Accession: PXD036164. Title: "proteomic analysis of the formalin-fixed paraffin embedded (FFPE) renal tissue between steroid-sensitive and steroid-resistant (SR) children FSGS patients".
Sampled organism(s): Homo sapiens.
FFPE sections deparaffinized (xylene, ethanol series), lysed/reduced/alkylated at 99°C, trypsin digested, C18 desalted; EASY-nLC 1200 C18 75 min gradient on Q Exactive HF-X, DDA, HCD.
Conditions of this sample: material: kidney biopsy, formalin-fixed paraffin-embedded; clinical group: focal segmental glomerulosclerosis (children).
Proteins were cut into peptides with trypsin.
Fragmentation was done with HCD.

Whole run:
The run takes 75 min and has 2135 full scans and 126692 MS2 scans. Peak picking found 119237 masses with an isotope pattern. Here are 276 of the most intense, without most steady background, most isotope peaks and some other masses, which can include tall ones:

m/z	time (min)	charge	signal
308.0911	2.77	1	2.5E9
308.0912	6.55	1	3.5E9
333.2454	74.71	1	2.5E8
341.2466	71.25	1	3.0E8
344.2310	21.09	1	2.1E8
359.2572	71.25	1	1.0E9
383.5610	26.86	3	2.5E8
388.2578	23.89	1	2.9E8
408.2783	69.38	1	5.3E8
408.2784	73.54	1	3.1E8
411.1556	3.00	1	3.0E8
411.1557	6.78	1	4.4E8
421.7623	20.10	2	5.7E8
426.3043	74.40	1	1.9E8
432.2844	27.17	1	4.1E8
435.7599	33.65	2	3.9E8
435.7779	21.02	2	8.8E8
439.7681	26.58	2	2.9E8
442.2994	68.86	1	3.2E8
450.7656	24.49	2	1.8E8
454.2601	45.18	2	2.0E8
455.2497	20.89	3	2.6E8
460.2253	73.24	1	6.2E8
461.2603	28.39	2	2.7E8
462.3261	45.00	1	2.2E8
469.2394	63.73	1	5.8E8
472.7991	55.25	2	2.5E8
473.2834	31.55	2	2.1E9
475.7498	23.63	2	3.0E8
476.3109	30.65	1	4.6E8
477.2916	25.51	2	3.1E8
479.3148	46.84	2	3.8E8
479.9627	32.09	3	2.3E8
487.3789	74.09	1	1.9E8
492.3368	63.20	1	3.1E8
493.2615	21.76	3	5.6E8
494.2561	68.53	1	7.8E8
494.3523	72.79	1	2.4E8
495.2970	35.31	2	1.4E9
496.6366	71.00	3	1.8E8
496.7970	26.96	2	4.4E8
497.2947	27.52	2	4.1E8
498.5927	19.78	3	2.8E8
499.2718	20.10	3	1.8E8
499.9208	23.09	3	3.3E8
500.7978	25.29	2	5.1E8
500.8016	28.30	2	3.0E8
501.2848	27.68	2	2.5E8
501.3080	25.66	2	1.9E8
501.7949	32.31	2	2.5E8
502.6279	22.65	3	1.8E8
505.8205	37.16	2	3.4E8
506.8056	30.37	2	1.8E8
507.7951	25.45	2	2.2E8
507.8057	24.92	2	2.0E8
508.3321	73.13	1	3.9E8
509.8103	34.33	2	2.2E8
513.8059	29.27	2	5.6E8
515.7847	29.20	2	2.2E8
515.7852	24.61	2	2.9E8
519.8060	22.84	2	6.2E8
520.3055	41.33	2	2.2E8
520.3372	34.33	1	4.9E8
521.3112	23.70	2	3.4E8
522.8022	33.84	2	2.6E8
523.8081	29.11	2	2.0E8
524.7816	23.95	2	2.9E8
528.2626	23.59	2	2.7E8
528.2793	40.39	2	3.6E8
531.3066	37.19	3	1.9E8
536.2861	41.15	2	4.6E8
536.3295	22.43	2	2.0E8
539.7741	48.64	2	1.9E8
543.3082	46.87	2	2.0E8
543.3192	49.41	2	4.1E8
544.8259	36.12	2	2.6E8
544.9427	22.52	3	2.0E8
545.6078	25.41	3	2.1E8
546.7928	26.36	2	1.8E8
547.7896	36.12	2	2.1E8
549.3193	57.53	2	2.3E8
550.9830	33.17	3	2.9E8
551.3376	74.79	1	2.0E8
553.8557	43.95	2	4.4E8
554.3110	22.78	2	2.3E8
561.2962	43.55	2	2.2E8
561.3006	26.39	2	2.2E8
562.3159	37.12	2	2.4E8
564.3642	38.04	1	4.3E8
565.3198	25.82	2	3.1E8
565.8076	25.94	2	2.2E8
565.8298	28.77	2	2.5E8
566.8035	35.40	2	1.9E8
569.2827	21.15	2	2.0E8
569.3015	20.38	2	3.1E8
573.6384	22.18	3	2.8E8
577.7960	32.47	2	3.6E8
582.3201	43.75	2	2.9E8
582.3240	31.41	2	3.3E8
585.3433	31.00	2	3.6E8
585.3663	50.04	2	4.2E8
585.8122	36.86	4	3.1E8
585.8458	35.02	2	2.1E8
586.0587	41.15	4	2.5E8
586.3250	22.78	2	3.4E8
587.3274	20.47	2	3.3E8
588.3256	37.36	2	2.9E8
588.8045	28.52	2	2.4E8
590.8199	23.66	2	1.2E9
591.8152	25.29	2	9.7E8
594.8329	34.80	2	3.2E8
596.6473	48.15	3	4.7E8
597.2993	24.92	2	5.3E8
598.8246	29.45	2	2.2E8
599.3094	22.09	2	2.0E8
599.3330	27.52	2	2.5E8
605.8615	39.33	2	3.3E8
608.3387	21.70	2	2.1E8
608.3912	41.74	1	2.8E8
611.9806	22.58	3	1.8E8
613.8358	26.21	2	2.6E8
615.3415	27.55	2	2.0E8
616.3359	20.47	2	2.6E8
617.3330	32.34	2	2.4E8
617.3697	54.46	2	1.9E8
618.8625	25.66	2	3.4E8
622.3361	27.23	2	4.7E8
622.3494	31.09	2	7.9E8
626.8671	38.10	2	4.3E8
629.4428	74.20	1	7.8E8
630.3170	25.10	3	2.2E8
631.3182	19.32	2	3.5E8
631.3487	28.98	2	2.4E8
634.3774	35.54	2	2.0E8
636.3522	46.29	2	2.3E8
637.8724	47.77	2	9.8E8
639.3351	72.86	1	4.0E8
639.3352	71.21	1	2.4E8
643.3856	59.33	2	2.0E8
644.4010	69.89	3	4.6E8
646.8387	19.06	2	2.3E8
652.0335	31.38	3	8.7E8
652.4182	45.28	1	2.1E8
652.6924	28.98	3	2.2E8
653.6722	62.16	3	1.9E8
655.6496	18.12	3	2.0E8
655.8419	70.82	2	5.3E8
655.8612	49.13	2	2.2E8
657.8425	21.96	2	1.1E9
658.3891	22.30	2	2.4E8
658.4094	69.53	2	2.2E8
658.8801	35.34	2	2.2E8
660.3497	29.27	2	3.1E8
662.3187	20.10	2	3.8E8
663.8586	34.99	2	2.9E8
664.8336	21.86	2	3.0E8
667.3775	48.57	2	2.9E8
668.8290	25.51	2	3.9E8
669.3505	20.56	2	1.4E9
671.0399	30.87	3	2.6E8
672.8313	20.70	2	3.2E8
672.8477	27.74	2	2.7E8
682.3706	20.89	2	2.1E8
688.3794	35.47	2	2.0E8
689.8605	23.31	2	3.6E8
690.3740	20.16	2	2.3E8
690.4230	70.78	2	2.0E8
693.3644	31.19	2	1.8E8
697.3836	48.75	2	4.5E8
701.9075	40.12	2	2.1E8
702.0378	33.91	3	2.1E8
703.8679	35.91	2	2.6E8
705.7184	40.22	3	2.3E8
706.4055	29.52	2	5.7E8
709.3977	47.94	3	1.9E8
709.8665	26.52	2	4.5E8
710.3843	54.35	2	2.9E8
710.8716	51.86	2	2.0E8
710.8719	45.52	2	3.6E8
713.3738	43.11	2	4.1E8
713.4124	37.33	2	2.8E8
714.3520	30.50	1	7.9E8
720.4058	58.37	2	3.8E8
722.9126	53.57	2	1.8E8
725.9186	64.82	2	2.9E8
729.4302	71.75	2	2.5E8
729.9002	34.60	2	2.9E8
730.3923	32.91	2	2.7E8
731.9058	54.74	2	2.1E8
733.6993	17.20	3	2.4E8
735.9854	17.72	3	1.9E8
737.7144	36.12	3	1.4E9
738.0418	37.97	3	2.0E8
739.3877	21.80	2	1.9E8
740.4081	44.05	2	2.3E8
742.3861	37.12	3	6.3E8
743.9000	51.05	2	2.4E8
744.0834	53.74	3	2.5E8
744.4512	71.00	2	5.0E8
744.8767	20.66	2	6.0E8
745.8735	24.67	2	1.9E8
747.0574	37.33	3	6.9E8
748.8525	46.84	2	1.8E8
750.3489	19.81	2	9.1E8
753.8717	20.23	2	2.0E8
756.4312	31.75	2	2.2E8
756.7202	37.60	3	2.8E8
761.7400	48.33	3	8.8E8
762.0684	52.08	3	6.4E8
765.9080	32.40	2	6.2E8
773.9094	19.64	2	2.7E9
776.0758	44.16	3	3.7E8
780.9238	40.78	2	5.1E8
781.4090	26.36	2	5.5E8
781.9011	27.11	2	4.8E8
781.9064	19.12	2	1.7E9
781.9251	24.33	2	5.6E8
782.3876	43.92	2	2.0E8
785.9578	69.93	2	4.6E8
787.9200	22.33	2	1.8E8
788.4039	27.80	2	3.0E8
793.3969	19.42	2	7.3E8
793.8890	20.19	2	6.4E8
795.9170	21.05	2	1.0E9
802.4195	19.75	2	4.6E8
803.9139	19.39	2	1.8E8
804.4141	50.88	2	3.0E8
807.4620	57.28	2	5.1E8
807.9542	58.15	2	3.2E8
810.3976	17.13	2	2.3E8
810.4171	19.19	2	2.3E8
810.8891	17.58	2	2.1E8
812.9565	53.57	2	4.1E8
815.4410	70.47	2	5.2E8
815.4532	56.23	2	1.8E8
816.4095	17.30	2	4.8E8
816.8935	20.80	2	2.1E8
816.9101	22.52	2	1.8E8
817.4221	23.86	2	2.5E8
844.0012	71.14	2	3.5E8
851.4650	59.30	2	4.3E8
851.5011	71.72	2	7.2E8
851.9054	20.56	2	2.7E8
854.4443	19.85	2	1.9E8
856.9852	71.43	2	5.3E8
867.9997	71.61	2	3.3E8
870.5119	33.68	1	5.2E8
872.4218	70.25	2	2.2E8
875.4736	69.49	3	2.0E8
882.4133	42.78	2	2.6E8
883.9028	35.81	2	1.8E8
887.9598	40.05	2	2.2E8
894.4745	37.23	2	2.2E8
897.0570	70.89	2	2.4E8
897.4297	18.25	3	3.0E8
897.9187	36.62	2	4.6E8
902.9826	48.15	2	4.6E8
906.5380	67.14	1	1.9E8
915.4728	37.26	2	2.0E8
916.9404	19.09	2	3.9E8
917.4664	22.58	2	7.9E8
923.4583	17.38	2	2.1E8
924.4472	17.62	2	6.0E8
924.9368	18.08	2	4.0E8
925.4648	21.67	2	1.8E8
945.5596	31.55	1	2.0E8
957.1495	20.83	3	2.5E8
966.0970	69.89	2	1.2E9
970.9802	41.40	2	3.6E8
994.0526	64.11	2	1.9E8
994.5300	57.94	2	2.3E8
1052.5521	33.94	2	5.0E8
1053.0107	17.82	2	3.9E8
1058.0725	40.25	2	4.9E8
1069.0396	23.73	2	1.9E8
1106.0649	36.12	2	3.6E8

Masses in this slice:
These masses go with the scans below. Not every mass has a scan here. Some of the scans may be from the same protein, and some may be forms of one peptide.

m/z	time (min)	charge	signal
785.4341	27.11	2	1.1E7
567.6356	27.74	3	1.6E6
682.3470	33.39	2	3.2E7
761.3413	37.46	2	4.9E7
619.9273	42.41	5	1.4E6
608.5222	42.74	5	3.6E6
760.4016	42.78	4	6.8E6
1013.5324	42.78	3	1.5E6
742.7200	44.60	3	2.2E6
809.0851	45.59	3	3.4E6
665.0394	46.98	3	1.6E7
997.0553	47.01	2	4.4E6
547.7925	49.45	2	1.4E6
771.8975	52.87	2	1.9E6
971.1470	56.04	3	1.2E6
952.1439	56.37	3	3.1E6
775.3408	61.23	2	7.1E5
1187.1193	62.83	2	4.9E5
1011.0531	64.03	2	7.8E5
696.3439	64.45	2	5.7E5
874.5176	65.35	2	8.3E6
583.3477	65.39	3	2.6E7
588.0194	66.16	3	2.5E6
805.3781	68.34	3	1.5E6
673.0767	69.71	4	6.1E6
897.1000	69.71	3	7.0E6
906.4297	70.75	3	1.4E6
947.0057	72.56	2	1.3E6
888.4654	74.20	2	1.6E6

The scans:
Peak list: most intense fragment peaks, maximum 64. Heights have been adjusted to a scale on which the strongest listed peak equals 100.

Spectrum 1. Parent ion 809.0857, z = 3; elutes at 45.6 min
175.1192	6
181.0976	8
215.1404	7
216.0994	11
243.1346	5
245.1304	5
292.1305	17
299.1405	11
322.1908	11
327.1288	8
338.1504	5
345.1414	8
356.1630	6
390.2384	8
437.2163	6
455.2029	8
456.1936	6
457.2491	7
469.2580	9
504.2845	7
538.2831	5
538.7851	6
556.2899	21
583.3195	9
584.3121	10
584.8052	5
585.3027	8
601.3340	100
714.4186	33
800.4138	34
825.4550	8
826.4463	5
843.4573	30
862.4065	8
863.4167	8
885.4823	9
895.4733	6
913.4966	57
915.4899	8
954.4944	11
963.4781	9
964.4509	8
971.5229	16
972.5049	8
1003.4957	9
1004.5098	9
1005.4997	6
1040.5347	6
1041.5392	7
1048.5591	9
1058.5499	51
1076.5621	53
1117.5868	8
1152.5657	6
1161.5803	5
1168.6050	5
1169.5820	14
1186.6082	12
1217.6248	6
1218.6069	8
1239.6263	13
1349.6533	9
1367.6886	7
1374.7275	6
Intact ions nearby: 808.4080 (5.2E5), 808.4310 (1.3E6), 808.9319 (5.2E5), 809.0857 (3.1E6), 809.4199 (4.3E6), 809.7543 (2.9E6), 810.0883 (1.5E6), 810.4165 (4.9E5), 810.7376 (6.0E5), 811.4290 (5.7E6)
Ions assigned:
ion	m/z
internal-EL-CO	215.1404
internal-QS	216.0994
internal-EL	243.1346
internal-PF	245.1304
internal-YQ	292.1305
b3+	322.1908
internal-SQE-H2O	327.1288
internal-SQE	345.1414
y4+	390.2384
b8++	457.2491
b4+	469.2580
y5+	504.2845
b5-H2O+	538.2831
b9++	538.7851
b5+	556.2899
y6-H2O+	583.3195
y6-NH3+	584.3121
y11-H2O++	584.8052
y11-NH3++	585.3027
y6+	601.3340
y7+	714.4186
b7+	800.4138
y8-H2O+	825.4550
y8-NH3+	826.4463
y8+	843.4573
b8+	913.4966
y9-NH3+	954.4944
y9+	971.5229
y10-H2O+	1040.5347
y10-NH3+	1041.5392
y10+	1058.5499
b9+	1076.5621
y11-H2O+	1168.6050
y11-NH3+	1169.5820
y11+	1186.6082
b10+	1239.6263
b11+	1367.6886
Suggested sequence: LAHFSPFLYYQSQELPNGSVK (prob. 0.99)
Source protein: Na(+)/H(+) exchange regulatory cofactor NHE-RF3 (PDZK1, Q5T2W1) (or a close relative)

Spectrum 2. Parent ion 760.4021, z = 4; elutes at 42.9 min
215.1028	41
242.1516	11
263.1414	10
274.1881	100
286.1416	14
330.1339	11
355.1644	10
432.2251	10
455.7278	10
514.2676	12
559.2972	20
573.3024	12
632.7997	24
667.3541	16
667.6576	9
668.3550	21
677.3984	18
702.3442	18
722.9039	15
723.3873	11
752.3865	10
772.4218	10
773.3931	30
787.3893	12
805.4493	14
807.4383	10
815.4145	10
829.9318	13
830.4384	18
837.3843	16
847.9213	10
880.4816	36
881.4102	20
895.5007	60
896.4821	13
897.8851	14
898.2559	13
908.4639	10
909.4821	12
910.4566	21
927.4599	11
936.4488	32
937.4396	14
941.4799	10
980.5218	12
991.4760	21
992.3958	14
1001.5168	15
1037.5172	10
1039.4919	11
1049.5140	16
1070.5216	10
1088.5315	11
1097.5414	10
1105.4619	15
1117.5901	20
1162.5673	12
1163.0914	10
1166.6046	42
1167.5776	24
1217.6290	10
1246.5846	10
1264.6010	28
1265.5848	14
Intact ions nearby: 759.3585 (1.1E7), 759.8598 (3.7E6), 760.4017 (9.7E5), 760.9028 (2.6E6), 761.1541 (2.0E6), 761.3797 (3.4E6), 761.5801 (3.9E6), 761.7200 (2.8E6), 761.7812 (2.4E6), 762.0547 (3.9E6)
Ions assigned:
ion	m/z
b2+	242.1516
y4+	432.2251
y5-NH3+	514.2676
y10++	559.2972
y6+	668.3550
y14++	772.4218
b7+	807.4383
y15++	829.9318
y15++ iso1	830.4384
y8+	909.4821
y9+	980.5218
y18++	1001.5168
b9+	1037.5172
y10+	1117.5901
Suggested sequence: LQVEHTVTEEITDVDLVHAQIHVAEGR (prob. 0.90)
Source protein: Pyruvate carboxylase, mitochondrial (PC, P11498)

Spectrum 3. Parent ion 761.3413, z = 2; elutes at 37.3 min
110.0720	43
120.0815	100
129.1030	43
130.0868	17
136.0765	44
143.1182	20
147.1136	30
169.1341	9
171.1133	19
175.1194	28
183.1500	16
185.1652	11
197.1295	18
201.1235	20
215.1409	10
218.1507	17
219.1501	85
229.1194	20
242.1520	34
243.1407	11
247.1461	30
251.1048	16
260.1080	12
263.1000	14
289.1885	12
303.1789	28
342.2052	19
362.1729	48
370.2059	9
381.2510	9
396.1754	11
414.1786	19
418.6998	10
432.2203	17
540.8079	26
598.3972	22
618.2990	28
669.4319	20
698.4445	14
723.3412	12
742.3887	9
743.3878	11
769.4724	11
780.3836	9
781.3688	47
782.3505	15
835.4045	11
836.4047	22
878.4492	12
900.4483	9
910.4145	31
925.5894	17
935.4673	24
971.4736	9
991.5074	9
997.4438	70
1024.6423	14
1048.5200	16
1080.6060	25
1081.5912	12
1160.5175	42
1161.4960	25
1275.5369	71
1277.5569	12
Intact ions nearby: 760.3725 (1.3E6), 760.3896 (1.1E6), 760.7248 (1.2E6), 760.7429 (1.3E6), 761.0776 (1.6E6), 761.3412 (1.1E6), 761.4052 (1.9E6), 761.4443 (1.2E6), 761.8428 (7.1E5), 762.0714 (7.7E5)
Ions assigned:
ion	m/z
F immonium	120.0815
Y immonium	136.0765
y1+	175.1194
a2+	219.1501
b2+	247.1461
internal-YS	251.1048
y3+	303.1789
b3+	362.1729
y4+	432.2203
y5+	618.2990
y6+	781.3688
y7+	910.4145
y8+	997.4438
y9+	1160.5175
y10+	1275.5369
Suggested sequence: VFDYSEYWEGAR (prob. 0.99)
Source protein: Pyruvate carboxylase, mitochondrial (PC, P11498)
Likely also present: EFHQAGKPIGLC(+57.02)C(+57.02)IAPVLAAK [z=3] - y1+ 147.1136, y2+ 218.1507, y3+ 289.1885, b3+ 414.1786, y6+ 598.3972, y7+ 669.4319

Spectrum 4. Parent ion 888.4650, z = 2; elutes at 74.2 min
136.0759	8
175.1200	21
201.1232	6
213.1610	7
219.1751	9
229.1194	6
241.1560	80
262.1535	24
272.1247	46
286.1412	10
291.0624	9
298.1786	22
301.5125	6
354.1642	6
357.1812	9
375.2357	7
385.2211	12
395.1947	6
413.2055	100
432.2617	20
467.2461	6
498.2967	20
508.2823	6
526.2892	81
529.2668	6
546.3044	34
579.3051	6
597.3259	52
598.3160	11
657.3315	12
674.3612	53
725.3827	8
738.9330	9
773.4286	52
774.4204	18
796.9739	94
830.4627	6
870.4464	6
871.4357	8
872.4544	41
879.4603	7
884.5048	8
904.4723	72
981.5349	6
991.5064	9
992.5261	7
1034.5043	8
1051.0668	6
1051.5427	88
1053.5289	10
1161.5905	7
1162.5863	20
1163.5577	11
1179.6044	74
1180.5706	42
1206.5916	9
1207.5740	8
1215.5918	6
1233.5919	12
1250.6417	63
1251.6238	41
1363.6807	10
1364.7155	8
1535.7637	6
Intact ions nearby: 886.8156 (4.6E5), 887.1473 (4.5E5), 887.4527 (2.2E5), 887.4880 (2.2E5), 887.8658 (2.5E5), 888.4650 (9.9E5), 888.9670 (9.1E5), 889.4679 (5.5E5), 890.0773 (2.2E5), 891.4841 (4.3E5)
Ions assigned:
ion	m/z
y1+	175.1200
internal-LS	201.1232
a2+	213.1610
internal-DL	229.1194
b2+	241.1560
y2+	262.1535
internal-VGD	272.1247
internal-GDL	286.1412
b3+	298.1786
internal-GDLA	357.1812
y3+	375.2357
b4-H2O+	395.1947
b4+	413.2055
y4+	432.2617
a5+	498.2967
b5-H2O+	508.2823
b5+	526.2892
y5-NH3+	529.2668
y5+	546.3044
b6+	597.3259
y6-NH3+	657.3315
y6+	674.3612
b7+	725.3827
y7+	773.4286
b8+	872.4544
precursor-H2O++	879.4603
y8+	904.4723
y9-NH3+	1034.5043
y9+	1051.5427
y10-H2O+	1161.5905
y10-NH3+	1162.5863
y10+	1179.6044
y11-NH3+	1233.5919
y11+	1250.6417
y14+	1535.7637
Suggested sequence: (+27.99)-IVGDLAQFMVQNGLSR (prob. 0.85)
Source protein: Pyruvate carboxylase, mitochondrial (PC, P11498)

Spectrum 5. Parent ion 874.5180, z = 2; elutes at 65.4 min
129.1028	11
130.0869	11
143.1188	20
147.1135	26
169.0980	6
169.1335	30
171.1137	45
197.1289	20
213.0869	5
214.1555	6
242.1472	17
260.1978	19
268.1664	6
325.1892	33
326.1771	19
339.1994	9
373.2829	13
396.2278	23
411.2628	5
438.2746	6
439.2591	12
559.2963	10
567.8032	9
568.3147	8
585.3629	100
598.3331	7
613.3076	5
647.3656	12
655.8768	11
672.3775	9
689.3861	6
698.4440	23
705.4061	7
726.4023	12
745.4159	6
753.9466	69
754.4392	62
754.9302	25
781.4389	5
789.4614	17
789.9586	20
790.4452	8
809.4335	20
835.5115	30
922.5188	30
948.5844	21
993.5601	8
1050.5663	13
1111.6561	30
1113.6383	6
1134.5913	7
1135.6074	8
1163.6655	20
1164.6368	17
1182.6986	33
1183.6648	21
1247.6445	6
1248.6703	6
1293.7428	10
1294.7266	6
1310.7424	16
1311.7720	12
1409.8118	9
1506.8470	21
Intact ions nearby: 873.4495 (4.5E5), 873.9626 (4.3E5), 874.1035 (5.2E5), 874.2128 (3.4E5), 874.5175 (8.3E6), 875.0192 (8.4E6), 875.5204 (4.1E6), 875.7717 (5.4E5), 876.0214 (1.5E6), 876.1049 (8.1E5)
Ions assigned:
ion	m/z
y1-H2O+	129.1028
y1-NH3+	130.0869
a2+	143.1188
y1+	147.1135
internal-AP	169.0980
internal-PV-CO	169.1335
b2+	171.1137
internal-PV	197.1289
internal-PD	213.0869
a3+	214.1555
b3+	242.1472
y2+	260.1978
internal-APV	268.1664
internal-PVQ	325.1892
b4+	339.1994
y3+	373.2829
internal-APVQ	396.2278
b5+	438.2746
internal-IPDI	439.2591
y5+	585.3629
y11-NH3++	647.3656
y11++	655.8768
internal-PVQAYL	672.3775
y6+	698.4440
y12++	705.4061
y13-NH3++	745.4159
y13++	753.9466
y14++	789.4614
y14++ iso1	789.9586
y7+	835.5115
y8+	948.5844
b10+	1050.5663
y9+	1111.6561
b11+	1163.6655
y10+	1182.6986
y11-NH3+	1293.7428
y11+	1310.7424
y12+	1409.8118
y13+	1506.8470
Suggested sequence: GLAPVQAYLHIPDIIK (prob. 0.99)
Source protein: Pyruvate carboxylase, mitochondrial (PC, P11498)

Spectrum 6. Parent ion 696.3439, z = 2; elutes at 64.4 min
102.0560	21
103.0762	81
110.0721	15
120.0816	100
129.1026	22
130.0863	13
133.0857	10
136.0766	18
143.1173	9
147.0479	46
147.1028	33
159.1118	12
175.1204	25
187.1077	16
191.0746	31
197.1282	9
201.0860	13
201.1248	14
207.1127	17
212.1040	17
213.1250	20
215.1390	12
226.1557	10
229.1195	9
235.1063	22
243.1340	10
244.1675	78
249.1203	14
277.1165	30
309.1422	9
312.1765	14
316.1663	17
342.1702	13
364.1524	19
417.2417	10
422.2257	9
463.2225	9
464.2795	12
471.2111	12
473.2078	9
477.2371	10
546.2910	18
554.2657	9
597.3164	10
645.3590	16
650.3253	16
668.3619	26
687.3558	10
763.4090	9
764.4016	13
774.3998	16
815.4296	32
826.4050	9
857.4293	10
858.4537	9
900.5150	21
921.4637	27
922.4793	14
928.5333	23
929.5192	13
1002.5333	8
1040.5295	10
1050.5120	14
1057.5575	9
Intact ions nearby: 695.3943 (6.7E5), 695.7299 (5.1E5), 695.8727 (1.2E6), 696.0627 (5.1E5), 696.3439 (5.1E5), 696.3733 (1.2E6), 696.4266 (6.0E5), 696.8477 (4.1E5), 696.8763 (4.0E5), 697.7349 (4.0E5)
Ions assigned:
ion	m/z
E immonium	102.0560
F immonium	120.0816
y1+	175.1204
b2+	213.1250
b3+	342.1702
y3+	417.2417
b4+	471.2111
y4+	546.2910
y5+	645.3590
y6+	774.3998
y7+	921.4637
y8+	1050.5120
Suggested sequence: (+27.99)-IAEEFEVELER (prob. 0.85)
Source protein: Pyruvate carboxylase, mitochondrial (PC, P11498)

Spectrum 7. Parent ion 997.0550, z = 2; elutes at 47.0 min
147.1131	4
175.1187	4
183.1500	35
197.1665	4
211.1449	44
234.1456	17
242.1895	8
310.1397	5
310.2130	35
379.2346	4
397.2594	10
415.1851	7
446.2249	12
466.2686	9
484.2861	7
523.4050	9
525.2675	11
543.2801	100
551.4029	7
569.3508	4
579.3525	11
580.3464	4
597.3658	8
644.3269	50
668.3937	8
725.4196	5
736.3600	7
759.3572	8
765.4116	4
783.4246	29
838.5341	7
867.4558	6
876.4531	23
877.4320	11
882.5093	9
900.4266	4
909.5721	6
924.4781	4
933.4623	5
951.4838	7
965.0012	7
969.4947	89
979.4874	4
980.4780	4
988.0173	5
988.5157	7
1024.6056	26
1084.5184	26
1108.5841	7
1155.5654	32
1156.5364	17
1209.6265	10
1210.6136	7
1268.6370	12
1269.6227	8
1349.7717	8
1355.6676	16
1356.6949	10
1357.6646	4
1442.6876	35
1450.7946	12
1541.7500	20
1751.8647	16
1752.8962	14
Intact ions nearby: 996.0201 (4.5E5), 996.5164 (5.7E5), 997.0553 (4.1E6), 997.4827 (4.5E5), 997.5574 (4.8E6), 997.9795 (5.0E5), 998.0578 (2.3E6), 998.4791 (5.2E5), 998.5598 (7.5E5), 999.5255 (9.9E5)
Ions assigned:
ion	m/z
y1+	147.1131
internal-IP-CO	183.1500
internal-IP	211.1449
y2+	234.1456
b2+	242.1895
internal-PPD	310.1397
internal-PIV	310.2130
y4+	446.2249
y5-H2O+	525.2675
y5+	543.2801
internal-PIVSSL	597.3658
y6+	644.3269
y7+	759.3572
b8+	838.5341
y17-H2O++	867.4558
y17++	876.4531
b9+	909.5721
y18-NH3++	924.4781
y9-H2O+	951.4838
y9+	969.4947
precursor-NH3++	988.5157
b10+	1024.6056
y10+	1084.5184
y11+	1155.5654
y12+	1268.6370
b13+	1349.7717
y13+	1355.6676
y14+	1442.6876
b14+	1450.7946
y15+	1541.7500
Suggested sequence: KIPIVSSLADPLDTPPDSK (prob. 0.99)
Source protein: Na(+)/H(+) exchange regulatory cofactor NHE-RF3 (PDZK1, Q5T2W1) (or a close relative)

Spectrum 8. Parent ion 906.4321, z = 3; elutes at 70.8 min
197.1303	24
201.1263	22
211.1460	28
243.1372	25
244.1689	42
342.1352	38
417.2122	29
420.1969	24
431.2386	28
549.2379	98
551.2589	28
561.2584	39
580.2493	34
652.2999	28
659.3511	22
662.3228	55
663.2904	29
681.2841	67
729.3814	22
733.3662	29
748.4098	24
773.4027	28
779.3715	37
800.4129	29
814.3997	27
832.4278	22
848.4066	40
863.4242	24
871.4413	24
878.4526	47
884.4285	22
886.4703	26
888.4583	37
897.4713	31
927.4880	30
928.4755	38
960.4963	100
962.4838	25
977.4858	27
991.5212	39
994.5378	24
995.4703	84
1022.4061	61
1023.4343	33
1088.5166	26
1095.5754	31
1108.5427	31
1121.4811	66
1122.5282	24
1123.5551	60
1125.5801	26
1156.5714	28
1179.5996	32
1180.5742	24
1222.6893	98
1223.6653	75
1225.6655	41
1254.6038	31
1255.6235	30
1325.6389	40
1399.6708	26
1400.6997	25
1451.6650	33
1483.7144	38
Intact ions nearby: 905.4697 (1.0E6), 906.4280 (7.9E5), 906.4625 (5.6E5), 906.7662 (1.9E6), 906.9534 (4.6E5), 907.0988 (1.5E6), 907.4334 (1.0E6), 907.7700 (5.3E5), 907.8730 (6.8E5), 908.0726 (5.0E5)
Ions assigned:
ion	m/z
y3+	431.2386
b12-H2O++	652.2999
b6+	681.2841
y6+	748.4098
y7+	863.4242
y8+	960.4963
b9+	1022.4061
b10+	1121.4811
y9+	1123.5551
y10+	1254.6038
y11+	1325.6389
y13+	1483.7144
Suggested sequence: (+27.99)-HGEEVTPEDVLSAAMYPDVFAHFK (prob. 0.30)
Source protein: Pyruvate carboxylase, mitochondrial (PC, P11498), if the peptide is right

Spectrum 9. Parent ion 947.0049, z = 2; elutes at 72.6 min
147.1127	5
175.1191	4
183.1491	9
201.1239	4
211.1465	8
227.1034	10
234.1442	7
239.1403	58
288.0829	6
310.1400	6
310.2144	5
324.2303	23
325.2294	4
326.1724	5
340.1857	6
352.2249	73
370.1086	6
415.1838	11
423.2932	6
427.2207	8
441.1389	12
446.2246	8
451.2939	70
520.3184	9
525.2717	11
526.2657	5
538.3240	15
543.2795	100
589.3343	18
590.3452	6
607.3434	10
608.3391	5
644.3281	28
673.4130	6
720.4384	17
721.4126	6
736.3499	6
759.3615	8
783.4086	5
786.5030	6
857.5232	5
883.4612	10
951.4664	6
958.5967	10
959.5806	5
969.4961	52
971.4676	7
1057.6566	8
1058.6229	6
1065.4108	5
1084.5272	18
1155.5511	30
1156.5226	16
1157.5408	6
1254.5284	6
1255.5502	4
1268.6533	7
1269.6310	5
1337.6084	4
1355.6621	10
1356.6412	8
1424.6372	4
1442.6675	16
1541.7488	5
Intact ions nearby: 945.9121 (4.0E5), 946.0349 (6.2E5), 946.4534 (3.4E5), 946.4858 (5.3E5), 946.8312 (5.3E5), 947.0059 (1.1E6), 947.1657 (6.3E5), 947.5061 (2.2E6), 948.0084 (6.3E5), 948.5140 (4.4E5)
Against scan 7, the neutral mass is about 100.10 Da lighter. Recurring here: scan 7's y6+, y7+, y9+, y10+, y11+, y12+, y13+ and y15+.
Ions assigned:
ion	m/z
y1+	147.1127
internal-SL	201.1239
a2+	211.1465
y2+	234.1442
b2+	239.1403
internal-PPD	310.1400
internal-PIV	310.2144
a3+	324.2303
internal-DPL	326.1724
b3+	352.2249
internal-PLDT	427.2207
y4+	446.2246
b4+	451.2939
b5-H2O+	520.3184
y5-H2O+	525.2717
b5+	538.3240
y5+	543.2795
b6-H2O+	607.3434
y6+	644.3281
b7-H2O+	720.4384
y7+	759.3615
y9-H2O+	951.4664
y9+	969.4961
y10+	1084.5272
y11+	1155.5511
y12+	1268.6533
y13+	1355.6621
y15+	1541.7488
Suggested sequence: (+27.99)-IPIVSSLADPLDTPPDSK (prob. 0.90)
Source protein: Na(+)/H(+) exchange regulatory cofactor NHE-RF3 (PDZK1, Q5T2W1) (or a close relative)

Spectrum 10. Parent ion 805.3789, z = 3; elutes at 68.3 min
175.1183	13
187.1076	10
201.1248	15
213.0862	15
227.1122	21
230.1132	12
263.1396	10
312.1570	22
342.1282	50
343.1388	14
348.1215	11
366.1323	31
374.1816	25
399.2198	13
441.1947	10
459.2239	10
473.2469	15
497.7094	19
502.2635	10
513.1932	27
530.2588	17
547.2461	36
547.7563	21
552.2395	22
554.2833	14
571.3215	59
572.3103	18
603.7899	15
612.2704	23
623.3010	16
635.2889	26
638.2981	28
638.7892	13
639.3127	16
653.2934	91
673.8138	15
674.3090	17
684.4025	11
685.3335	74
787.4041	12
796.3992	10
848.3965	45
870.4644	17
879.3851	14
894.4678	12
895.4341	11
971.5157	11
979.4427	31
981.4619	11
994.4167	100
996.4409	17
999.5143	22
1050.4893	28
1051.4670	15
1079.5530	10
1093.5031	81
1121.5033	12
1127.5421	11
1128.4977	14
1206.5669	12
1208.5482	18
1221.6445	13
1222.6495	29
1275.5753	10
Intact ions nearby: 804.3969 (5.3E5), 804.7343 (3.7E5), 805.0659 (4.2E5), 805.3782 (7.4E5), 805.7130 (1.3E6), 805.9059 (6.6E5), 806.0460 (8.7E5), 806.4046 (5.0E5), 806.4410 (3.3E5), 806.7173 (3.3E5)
Ions assigned:
ion	m/z
internal-VT	201.1248
internal-PD	213.0862
y2+	227.1122
internal-SAA	230.1132
internal-PDV	312.1570
internal-PED	342.1282
y3+	374.1816
internal-PDVF	459.2239
y4+	473.2469
b9++	497.7094
internal-PDVFA	530.2588
b10++	547.2461
b5+	552.2395
internal-PEDVL	554.2833
b11++	603.7899
b6-H2O+	635.2889
b12-H2O++	638.2981
b6+	653.2934
b13-H2O++	673.8138
y6+	685.3335
y7+	848.3965
b8+	879.3851
y8+	979.4427
y18++	981.4619
b9+	994.4167
y9+	1050.4893
y10+	1121.5033
b11+	1206.5669
y11+	1208.5482
b12-H2O+	1275.5753
Suggested sequence: HGEEVTPEDVLSAAMYPDVFAH (prob. 0.99)
Source protein: Pyruvate carboxylase, mitochondrial (PC, P11498)

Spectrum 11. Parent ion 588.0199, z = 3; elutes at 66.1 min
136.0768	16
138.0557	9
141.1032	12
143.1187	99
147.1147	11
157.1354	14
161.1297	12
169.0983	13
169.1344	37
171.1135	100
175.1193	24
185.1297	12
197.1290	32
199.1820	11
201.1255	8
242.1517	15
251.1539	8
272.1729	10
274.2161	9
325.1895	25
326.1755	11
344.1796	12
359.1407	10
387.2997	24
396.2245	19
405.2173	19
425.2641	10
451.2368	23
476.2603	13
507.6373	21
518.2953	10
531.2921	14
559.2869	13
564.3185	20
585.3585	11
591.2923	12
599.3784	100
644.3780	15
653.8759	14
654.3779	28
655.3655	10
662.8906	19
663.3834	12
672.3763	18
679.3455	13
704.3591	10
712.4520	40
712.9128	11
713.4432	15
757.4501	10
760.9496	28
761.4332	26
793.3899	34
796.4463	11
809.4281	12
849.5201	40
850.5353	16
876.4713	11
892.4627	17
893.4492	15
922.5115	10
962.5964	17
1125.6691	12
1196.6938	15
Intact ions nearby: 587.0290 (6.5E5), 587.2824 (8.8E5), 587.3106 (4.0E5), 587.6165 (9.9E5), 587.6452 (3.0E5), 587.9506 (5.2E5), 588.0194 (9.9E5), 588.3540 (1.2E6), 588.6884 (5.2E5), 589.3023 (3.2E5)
Ions assigned: no ion series assigned
Suggested sequence: none found

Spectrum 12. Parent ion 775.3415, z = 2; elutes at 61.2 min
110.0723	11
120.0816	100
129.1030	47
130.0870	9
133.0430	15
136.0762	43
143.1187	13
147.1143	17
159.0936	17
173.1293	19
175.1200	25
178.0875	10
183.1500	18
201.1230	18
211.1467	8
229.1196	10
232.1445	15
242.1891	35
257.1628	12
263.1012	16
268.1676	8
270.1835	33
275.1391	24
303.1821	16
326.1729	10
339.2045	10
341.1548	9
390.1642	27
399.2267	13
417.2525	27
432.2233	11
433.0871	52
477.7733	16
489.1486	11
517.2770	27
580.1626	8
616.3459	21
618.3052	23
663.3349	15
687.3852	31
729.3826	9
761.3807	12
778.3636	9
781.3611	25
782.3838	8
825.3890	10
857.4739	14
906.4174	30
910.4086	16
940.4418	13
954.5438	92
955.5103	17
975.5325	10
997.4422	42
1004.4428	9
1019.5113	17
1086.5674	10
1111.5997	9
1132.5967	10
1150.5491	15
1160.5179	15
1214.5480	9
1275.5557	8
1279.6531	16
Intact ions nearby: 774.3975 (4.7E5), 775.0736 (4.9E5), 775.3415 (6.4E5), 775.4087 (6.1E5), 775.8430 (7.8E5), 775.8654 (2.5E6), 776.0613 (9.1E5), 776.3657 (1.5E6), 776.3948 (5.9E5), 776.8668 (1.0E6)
Against scan 3, the neutral mass is about 28.00 Da heavier. Shared peaks include that scan's y3+, y4+, y5+, y6+, y7+, y8+, y9+ and y10+. Shifted by that mass: that scan's b2+ to 275.1391, b3+ to 390.1642.
Ions assigned:
ion	m/z
F immonium	120.0816
Y immonium	136.0762
W immonium	159.0936
y1+	175.1200
b2+	275.1391
y3+	303.1821
b3+	390.1642
y4+	432.2233
y5+	618.3052
y6+	781.3611
y7+	910.4086
y8+	997.4422
y9+	1160.5179
y10+	1275.5557
Suggested sequence: (+27.99)-VFDYSEYWEGAR (prob. 0.85)
Source protein: Pyruvate carboxylase, mitochondrial (PC, P11498)

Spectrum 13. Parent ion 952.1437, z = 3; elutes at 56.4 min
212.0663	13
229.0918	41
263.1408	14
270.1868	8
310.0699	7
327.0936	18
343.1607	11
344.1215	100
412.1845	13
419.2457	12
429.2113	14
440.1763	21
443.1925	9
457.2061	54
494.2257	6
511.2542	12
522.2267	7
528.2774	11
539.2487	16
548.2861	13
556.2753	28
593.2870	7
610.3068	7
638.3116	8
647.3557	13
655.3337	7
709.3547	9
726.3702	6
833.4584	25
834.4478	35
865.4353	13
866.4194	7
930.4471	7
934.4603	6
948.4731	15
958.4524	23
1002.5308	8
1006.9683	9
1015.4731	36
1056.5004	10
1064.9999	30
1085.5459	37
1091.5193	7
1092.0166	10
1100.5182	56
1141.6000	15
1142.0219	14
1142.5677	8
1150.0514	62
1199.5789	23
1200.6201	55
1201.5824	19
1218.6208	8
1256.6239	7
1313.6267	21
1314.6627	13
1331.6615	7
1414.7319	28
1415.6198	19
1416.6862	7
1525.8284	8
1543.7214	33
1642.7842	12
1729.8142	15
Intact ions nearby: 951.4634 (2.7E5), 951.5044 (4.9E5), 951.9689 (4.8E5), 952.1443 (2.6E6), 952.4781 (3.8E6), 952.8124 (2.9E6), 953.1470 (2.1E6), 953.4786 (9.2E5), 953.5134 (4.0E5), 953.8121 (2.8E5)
Ions assigned:
ion	m/z
b2-NH3+	212.0663
b2+	229.0918
b3-NH3+	327.0936
internal-NDL	343.1607
b3+	344.1215
y3+	419.2457
b4-NH3+	440.1763
b4+	457.2061
a5+	528.2774
b5-NH3+	539.2487
y4+	548.2861
b5+	556.2753
b6-NH3+	638.3116
y5+	647.3557
b6+	655.3337
b7-NH3+	709.3547
b7+	726.3702
y7+	833.4584
y15++	865.4353
y8+	948.4731
y17++	958.4524
y18-NH3++	1006.9683
y18++	1015.4731
y19-NH3++	1056.5004
y19++	1064.9999
y9+	1085.5459
y20-H2O++	1091.5193
y20-NH3++	1092.0166
y20++	1100.5182
y21++	1150.0514
y22++	1199.5789
y11+	1313.6267
b25-H2O++	1331.6615
y13+	1543.7214
y14+	1642.7842
y15+	1729.8142
Suggested sequence: NNDLVVAVNGESVETLDHDSVVEMIR (prob. 0.99)
Source protein: Na(+)/H(+) exchange regulatory cofactor NHE-RF3 (PDZK1, Q5T2W1) (or a close relative)

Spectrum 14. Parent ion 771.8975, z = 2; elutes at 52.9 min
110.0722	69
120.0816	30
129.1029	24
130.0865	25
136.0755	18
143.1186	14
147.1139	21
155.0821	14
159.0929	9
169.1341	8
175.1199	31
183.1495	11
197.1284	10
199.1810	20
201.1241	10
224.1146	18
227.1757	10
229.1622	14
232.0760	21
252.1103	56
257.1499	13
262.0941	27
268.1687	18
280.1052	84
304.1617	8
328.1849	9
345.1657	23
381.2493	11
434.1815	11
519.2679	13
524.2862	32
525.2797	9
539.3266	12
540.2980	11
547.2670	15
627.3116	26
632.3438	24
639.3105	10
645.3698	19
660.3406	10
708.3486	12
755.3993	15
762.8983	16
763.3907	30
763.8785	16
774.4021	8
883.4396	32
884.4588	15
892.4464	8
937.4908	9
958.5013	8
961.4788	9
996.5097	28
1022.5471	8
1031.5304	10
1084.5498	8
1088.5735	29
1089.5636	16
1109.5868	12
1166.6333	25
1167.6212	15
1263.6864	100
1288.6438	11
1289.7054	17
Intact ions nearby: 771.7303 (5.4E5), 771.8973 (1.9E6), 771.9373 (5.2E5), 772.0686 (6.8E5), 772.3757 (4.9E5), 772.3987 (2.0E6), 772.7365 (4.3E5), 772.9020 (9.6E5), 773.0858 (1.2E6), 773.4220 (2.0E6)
Ions assigned:
ion	m/z
H immonium	110.0722
F immonium	120.0816
internal-PG	155.0821
y1+	175.1199
internal-LL-CO	199.1810
internal-LL	227.1757
a2+	252.1103
b2-H2O+	262.0941
internal-PGL	268.1687
b2+	280.1052
internal-PGLL	381.2493
b4+	434.1815
a5+	519.2679
y4+	524.2862
b5+	547.2670
y11++	632.3438
y5+	639.3105
b6+	660.3406
precursor-H2O++	762.8983
precursor-NH3++	763.3907
y7+	883.4396
y8+	996.5097
y10+	1166.6333
y11+	1263.6864
Suggested sequence: (+27.99)-NHPGLLLMDTTFR (prob. 0.85)
Source protein: Pyruvate carboxylase, mitochondrial (PC, P11498)

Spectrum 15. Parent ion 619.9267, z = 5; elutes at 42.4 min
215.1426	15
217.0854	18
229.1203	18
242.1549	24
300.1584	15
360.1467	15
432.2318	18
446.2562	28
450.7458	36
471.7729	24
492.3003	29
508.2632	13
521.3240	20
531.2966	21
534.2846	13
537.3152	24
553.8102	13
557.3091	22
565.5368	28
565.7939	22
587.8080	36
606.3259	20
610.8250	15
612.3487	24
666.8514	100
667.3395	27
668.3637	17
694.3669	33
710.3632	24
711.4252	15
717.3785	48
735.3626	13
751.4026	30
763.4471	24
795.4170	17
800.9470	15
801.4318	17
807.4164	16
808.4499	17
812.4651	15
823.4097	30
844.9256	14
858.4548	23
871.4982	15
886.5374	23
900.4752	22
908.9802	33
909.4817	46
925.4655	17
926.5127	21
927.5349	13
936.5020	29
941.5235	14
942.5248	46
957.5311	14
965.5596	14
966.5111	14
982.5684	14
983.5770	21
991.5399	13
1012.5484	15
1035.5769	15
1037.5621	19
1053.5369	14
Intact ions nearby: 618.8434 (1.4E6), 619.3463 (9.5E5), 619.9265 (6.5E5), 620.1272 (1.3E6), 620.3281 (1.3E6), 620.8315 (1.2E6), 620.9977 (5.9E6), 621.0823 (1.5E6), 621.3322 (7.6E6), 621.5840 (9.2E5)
Ions assigned:
ion	m/z
b2+	242.1549
y4+	432.2318
y5+	531.2966
y14+++	534.2846
y10++	587.8080
y16+++	606.3259
y13++	751.4026
y14++	800.9470
y15++	858.4548
y16-NH3++	900.4752
y16++	908.9802
y16++ iso1	909.4817
y8+	966.5111
y9+	1037.5621
Suggested sequence: LQVEHTVTEEITDVDLVHAQIH(+57.02)VAEGR (prob. 0.25)
Source protein: Pyruvate carboxylase, mitochondrial (PC, P11498), if the peptide is right

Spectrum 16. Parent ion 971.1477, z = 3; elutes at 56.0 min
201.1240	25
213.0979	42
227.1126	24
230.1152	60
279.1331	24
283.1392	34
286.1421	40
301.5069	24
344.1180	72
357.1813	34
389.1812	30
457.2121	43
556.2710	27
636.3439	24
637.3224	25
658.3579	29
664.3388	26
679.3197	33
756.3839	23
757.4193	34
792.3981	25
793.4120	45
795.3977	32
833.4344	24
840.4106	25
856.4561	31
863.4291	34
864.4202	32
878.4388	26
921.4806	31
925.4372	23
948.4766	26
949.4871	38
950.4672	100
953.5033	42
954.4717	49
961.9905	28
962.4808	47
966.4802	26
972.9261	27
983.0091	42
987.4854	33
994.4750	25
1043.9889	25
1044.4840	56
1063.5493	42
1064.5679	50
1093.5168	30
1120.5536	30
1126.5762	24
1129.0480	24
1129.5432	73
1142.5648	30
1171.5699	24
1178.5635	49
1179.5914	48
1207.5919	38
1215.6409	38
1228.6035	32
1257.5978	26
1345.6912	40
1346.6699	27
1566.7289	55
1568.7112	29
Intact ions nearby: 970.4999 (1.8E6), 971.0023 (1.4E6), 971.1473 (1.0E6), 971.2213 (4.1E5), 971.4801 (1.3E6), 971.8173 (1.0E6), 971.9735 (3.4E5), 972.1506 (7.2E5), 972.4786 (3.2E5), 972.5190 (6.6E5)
Ions assigned:
ion	m/z
b3+	344.1180
b4+	457.2121
b5+	556.2710
b6-H2O+	637.3224
b9-H2O+	921.4806
y8+	948.4766
y18++	1043.9889
y18++ iso1	1044.4840
y19++	1093.5168
y20++	1129.0480
y9+	1142.5648
y21++	1178.5635
y10+	1257.5978
Suggested sequence: NNDLVVAVNGESVETLDH(+57.02)DSVVEMIR (prob. 0.40)
Source protein: Na(+)/H(+) exchange regulatory cofactor NHE-RF3 (PDZK1, Q5T2W1) (or a close relative), if the peptide is right

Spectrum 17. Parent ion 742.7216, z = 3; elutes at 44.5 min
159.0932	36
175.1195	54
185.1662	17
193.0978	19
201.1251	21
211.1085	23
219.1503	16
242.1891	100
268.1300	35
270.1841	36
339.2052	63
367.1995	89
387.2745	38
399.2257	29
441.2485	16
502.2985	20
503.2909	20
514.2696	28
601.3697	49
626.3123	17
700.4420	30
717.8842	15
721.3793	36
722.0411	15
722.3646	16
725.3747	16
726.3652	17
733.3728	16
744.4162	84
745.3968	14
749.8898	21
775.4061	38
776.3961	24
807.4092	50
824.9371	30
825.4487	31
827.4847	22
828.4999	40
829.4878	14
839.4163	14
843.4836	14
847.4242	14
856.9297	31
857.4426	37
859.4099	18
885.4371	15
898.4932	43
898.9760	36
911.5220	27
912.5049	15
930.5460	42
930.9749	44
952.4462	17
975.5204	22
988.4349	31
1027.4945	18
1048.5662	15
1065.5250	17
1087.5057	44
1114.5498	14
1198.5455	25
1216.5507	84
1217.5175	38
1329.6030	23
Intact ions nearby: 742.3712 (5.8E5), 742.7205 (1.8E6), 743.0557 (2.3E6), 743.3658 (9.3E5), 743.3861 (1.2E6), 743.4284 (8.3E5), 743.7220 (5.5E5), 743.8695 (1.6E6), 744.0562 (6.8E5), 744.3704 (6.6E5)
Ions assigned:
ion	m/z
y1+	175.1195
b2-H2O+	193.0978
b2+	211.1085
b3+	268.1300
a4+	339.2052
b4+	367.1995
y3+	387.2745
y4+	502.2985
b5+	514.2696
y5+	601.3697
b11++	626.3123
y6+	700.4420
precursor-CH4SO+++	721.3793
y12++	749.8898
y13-CH4SO++	775.4061
y13++	807.4092
y14-CH4SO++	824.9371
y7+	828.4999
y14++	856.9297
y8+	975.5204
b10+	1114.5498
Suggested sequence: IN(-17.03)GVFVDKEEHM(+15.99)QVVDLVR (prob. 0.70)
Source protein: Na(+)/H(+) exchange regulatory cofactor NHE-RF3 (PDZK1, Q5T2W1), if the peptide is right

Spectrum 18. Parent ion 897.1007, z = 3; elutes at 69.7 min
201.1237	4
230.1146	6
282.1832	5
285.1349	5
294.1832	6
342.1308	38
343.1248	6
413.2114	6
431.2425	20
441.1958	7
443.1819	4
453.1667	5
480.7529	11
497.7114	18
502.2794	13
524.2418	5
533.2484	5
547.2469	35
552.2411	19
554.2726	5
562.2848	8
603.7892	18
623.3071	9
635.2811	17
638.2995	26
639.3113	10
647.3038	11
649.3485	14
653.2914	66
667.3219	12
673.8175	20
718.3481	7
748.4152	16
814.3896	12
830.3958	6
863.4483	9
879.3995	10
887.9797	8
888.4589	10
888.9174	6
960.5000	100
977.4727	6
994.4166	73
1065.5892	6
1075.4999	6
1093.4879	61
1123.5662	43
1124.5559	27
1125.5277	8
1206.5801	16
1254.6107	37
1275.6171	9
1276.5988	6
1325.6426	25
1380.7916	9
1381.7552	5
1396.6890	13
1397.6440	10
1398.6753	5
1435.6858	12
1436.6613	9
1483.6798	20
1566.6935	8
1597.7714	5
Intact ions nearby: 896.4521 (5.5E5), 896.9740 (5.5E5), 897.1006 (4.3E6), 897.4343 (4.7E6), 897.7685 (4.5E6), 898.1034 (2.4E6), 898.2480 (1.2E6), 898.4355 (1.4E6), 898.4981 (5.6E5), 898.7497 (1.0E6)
Compared with scan 10, this peptide measures about 275.17 Da heavier. The peaks in common include that scan's b5+, b6+, b8+, b9+, b9++, b10++, b11+ and b11++. Shifted by that mass: scan 10's y2+ to 502.2794 (y4+ here), y3+ to 649.3485 (y5+ here), y4+ to 748.4152 (y6+ here), y6+ to 960.5000 (y8+ here), y7+ to 1123.5662 (y9+ here).
Ions assigned:
ion	m/z
internal-VT	201.1237
internal-SAA	230.1146
internal-HF	285.1349
y2+	294.1832
internal-PED	342.1308
y3+	431.2425
internal-TPED	443.1819
y8++	480.7529
b9++	497.7114
y4+	502.2794
b10++	547.2469
b5+	552.2411
y9++	562.2848
b11++	603.7892
b6-H2O+	635.2811
b12-H2O++	638.2995
b12++	647.3038
y5+	649.3485
b6+	653.2914
internal-PDVFAH	667.3219
b13-H2O++	673.8175
b14++	718.3481
y6+	748.4152
y7+	863.4483
b8+	879.3995
y8+	960.5000
b9+	994.4166
b10+	1093.4879
y9+	1123.5662
b11+	1206.5801
y10+	1254.6107
y23++	1276.5988
y11+	1325.6426
y12+	1396.6890
b14+	1435.6858
Suggested sequence: HGEEVTPEDVLSAAMYPDVFAHFK (prob. 0.99)
Source protein: Pyruvate carboxylase, mitochondrial (PC, P11498)

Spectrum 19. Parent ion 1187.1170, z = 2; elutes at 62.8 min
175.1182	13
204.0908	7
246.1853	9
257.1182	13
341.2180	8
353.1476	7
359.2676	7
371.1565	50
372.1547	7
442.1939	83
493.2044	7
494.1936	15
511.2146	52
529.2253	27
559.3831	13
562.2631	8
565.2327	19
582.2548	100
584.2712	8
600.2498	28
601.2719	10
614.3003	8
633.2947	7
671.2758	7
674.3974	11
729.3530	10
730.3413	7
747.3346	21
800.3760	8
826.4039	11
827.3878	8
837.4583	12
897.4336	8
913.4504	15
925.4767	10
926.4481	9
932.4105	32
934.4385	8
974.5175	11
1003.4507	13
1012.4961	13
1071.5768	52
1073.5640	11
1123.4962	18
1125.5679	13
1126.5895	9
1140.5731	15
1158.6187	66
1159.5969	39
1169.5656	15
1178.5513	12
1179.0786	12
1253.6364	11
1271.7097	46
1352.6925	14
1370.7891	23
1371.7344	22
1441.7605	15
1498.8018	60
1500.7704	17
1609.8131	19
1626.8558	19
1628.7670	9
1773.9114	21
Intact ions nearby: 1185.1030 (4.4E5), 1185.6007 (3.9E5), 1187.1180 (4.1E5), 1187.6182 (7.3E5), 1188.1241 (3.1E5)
Ions assigned:
ion	m/z
y2+	246.1853
b2+	257.1182
internal-GAVI	341.2180
b3-H2O+	353.1476
y3+	359.2676
b3+	371.1565
b4+	442.1939
b5-H2O+	511.2146
b5+	529.2253
y5+	559.3831
b6-H2O+	582.2548
y6+	674.3974
b7+	747.3346
y7+	837.4583
b9+	932.4105
y8+	974.5175
b10+	1003.4507
y9+	1071.5768
y10+	1158.6187
y11+	1271.7097
y12+	1370.7891
y14+	1498.8018
y15+	1626.8558
Suggested sequence: (+27.99)-LDNASAFQGAVISPHYDSLLVK (prob. 0.90)
Source protein: Pyruvate carboxylase, mitochondrial (PC, P11498)

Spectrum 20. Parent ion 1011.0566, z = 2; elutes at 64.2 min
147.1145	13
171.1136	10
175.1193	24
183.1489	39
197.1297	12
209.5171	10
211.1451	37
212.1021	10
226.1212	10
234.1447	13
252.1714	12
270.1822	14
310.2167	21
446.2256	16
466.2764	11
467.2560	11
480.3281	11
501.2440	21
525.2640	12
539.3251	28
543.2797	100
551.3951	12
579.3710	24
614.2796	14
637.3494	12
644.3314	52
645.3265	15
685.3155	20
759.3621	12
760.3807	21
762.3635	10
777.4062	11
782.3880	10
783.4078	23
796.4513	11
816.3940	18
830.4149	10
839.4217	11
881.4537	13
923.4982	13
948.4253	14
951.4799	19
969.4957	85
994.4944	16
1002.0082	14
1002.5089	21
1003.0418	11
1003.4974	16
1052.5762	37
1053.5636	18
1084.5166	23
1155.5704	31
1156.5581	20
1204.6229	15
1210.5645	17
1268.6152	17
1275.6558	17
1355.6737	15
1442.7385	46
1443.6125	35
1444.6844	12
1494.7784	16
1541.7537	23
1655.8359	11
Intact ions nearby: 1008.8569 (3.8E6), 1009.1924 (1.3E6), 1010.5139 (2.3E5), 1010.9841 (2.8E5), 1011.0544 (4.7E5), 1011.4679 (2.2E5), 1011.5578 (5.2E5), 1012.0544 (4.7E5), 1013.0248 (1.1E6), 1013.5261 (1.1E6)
Relative to scan 7, this peptide measures about 28.00 Da heavier. Recurring here: that scan's y6+, y7+, y9+, y10+, y11+, y12+, y13+ and y15+.
Ions assigned:
ion	m/z
y1+	147.1145
y2+	234.1447
b2-H2O+	252.1714
b2+	270.1822
y4+	446.2256
y5-H2O+	525.2640
y5+	543.2797
y6+	644.3314
y7+	759.3621
y9-H2O+	951.4799
y9+	969.4957
y10+	1084.5166
y11+	1155.5704
y12+	1268.6152
y13+	1355.6737
y15+	1541.7537
Suggested sequence: K(+27.99)IPIVSSLADPLDTPPDSK (prob. 0.90)
Source protein: Na(+)/H(+) exchange regulatory cofactor NHE-RF3 (PDZK1, Q5T2W1) (or a close relative)

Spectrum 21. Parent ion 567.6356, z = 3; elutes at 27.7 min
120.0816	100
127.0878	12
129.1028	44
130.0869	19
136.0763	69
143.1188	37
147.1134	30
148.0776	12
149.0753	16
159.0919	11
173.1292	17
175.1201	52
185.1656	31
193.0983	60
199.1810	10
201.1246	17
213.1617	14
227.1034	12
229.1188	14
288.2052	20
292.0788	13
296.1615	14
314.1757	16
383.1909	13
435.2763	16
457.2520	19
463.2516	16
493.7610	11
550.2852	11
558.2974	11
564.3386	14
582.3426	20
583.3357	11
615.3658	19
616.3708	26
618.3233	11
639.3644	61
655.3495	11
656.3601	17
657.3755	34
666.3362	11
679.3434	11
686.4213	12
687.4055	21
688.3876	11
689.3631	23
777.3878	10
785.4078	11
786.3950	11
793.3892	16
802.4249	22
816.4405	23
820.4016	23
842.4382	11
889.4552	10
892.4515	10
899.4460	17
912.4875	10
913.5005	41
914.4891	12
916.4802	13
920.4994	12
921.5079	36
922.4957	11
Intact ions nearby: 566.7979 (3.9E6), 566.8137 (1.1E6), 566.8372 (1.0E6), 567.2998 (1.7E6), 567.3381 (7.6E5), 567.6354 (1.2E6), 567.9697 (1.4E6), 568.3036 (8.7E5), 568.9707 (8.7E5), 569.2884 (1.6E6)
Ions assigned:
ion	m/z
F immonium	120.0816
Y immonium	136.0763
a2+	173.1292
y1+	175.1201
b2+	201.1246
y2+	288.2052
y3+	435.2763
y4+	582.3426
y5+	639.3644
b7+	785.4078
y6+	802.4249
b8+	899.4460
y7+	916.4802
Suggested sequence: LSK(+14.02)QEGQNYGFFLR (prob. 0.60) / LSKQE(+14.02)GQNYGFFLR (prob. 0.25)
The doubt is over which residue is modified.
Source protein: Na(+)/H(+) exchange regulatory cofactor NHE-RF3 (PDZK1, Q5T2W1)

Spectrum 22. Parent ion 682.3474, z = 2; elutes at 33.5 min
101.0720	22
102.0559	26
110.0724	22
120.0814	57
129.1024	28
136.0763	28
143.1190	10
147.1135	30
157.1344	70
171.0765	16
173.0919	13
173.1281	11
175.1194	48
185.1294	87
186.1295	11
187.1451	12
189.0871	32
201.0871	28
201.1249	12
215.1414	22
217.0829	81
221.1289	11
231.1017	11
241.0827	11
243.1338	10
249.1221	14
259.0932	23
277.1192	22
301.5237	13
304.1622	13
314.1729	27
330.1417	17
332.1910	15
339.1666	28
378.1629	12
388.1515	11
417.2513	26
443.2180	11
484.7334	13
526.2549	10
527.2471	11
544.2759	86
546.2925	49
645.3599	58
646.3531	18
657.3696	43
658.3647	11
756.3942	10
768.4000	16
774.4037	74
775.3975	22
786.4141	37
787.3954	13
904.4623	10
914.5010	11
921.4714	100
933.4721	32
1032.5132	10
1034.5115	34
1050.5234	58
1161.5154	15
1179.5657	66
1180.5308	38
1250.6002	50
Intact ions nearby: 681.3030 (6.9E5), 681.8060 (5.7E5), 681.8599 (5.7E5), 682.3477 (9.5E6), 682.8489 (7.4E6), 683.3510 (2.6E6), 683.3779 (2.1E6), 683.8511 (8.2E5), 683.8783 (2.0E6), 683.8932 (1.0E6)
Compared with scan 6, this peptide measures about 27.99 Da lighter. Recurring here: scan 6's y1+, y3+, y4+, y5+, y6+, y7+ and y8+. Moved by the same mass: that scan's b2+ to 185.1294, b3+ to 314.1729, b4+ to 443.2180.
Ions assigned:
ion	m/z
E immonium	102.0559
F immonium	120.0814
a2+	157.1344
internal-AE-CO	173.0919
y1+	175.1194
b2+	185.1294
internal-AE	201.0871
internal-EL-CO	215.1414
internal-EE-H2O	241.0827
internal-EL	243.1338
internal-EE	259.0932
internal-EF	277.1192
y2+	304.1622
b3+	314.1729
y3+	417.2513
b4+	443.2180
y4+	546.2925
y5+	645.3599
y6-H2O+	756.3942
y6+	774.4037
y7+	921.4714
y8-H2O+	1032.5132
y8+	1050.5234
y9+	1179.5657
y10+	1250.6002
Suggested sequence: IAEEFEVELER (prob. 0.99)
Source protein: Pyruvate carboxylase, mitochondrial (PC, P11498)

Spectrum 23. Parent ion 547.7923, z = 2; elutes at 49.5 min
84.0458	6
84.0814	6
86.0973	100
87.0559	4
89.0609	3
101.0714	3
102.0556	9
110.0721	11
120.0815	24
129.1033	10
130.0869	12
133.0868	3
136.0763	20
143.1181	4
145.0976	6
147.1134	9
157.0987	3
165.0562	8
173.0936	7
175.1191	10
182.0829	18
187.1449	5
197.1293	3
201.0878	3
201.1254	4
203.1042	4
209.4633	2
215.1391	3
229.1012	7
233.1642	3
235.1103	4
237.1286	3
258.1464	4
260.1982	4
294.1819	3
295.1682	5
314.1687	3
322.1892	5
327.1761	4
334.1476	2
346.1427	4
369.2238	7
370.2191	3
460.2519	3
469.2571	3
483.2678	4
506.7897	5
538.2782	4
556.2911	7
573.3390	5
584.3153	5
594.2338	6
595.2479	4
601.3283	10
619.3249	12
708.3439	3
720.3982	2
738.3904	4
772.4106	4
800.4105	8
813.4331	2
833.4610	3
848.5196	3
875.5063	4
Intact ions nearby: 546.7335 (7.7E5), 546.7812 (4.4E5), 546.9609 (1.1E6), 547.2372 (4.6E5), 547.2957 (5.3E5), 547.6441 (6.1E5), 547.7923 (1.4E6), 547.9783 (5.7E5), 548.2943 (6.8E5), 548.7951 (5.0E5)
Compared with scan 1, the neutral mass is about 1330.67 Da lighter. The peaks in common include scan 1's b3+, b4+, b5+ and b7+.
Ions assigned:
ion	m/z
L/I immonium	86.0973
H immonium	110.0721
F immonium	120.0815
Y immonium	136.0763
y1+	182.0829
internal-FS	235.1103
y2+	295.1682
b3+	322.1892
b6++	327.1761
b4+	469.2571
b5-H2O+	538.2782
b5+	556.2911
b7+	800.4105
Suggested sequence: LAHFSPFLY (prob. 0.85)
Source protein: Na(+)/H(+) exchange regulatory cofactor NHE-RF3 (PDZK1, Q5T2W1) (or a close relative)

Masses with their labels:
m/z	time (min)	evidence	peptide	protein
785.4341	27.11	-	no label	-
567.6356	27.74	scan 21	LSK(+14.02)QEGQNYGFFLR (site uncertain)	PDZK1
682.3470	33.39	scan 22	IAEEFEVELER	PC
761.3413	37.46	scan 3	VFDYSEYWEGAR	PC
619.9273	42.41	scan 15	LQVEHTVTEEITDVDLVHAQIH(+57.02)VAEGR (only a guess)	PC, if the peptide is right
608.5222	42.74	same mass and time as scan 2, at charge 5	LQVEHTVTEEITDVDLVHAQIHVAEGR	PC
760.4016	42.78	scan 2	LQVEHTVTEEITDVDLVHAQIHVAEGR	PC
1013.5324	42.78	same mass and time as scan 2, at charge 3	LQVEHTVTEEITDVDLVHAQIHVAEGR	PC
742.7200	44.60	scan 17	IN(-17.03)GVFVDKEEHM(+15.99)QVVDLVR (uncertain)	PDZK1, if the peptide is right
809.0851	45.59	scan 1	LAHFSPFLYYQSQELPNGSVK	PDZK1 (or a close relative)
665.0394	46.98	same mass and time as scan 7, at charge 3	KIPIVSSLADPLDTPPDSK	PDZK1 (or a close relative)
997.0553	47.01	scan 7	KIPIVSSLADPLDTPPDSK	PDZK1 (or a close relative)
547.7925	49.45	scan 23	LAHFSPFLY	PDZK1 (or a close relative)
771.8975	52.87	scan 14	(+27.99)-NHPGLLLMDTTFR	PC
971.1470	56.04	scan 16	NNDLVVAVNGESVETLDH(+57.02)DSVVEMIR (only a guess)	PDZK1 (or a close relative), if the peptide is right
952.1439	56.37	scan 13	NNDLVVAVNGESVETLDHDSVVEMIR	PDZK1 (or a close relative)
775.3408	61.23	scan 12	(+27.99)-VFDYSEYWEGAR	PC
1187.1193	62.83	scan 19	(+27.99)-LDNASAFQGAVISPHYDSLLVK	PC
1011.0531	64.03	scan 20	K(+27.99)IPIVSSLADPLDTPPDSK	PDZK1 (or a close relative)
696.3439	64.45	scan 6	(+27.99)-IAEEFEVELER	PC
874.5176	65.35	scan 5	GLAPVQAYLHIPDIIK	PC
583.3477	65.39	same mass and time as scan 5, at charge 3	GLAPVQAYLHIPDIIK	PC
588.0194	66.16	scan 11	no label	-
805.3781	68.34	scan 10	HGEEVTPEDVLSAAMYPDVFAH	PC
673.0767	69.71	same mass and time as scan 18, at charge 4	HGEEVTPEDVLSAAMYPDVFAHFK	PC
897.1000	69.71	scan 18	HGEEVTPEDVLSAAMYPDVFAHFK	PC
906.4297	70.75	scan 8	(+27.99)-HGEEVTPEDVLSAAMYPDVFAHFK (only a guess)	PC, if the peptide is right
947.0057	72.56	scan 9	(+27.99)-IPIVSSLADPLDTPPDSK	PDZK1 (or a close relative)
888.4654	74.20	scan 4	(+27.99)-IVGDLAQFMVQNGLSR	PC

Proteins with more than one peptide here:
- Scans 1, 7, 9, 13, 20, 21 and 23: 6 peptides of Na(+)/H(+) exchange regulatory cofactor NHE-RF3 (PDZK1, Q5T2W1). These scans cover residues 12-25, 284-309, 330-350 and 467-485 of its 519 residues. 5 of the peptides could also come from a close relative. Scans 16 and 17 may belong here too.
- Scans 2, 3, 4, 5, 6, 10, 12, 14, 18, 19 and 22: 9 peptides of Pyruvate carboxylase, mitochondrial (PC, P11498). These scans cover residues 89-104, 329-355, 407-428, 559-571, 831-842, 913-928, 998-1021 and 1044-1054 of its 1178 residues. Scans 8 and 15 may belong here too.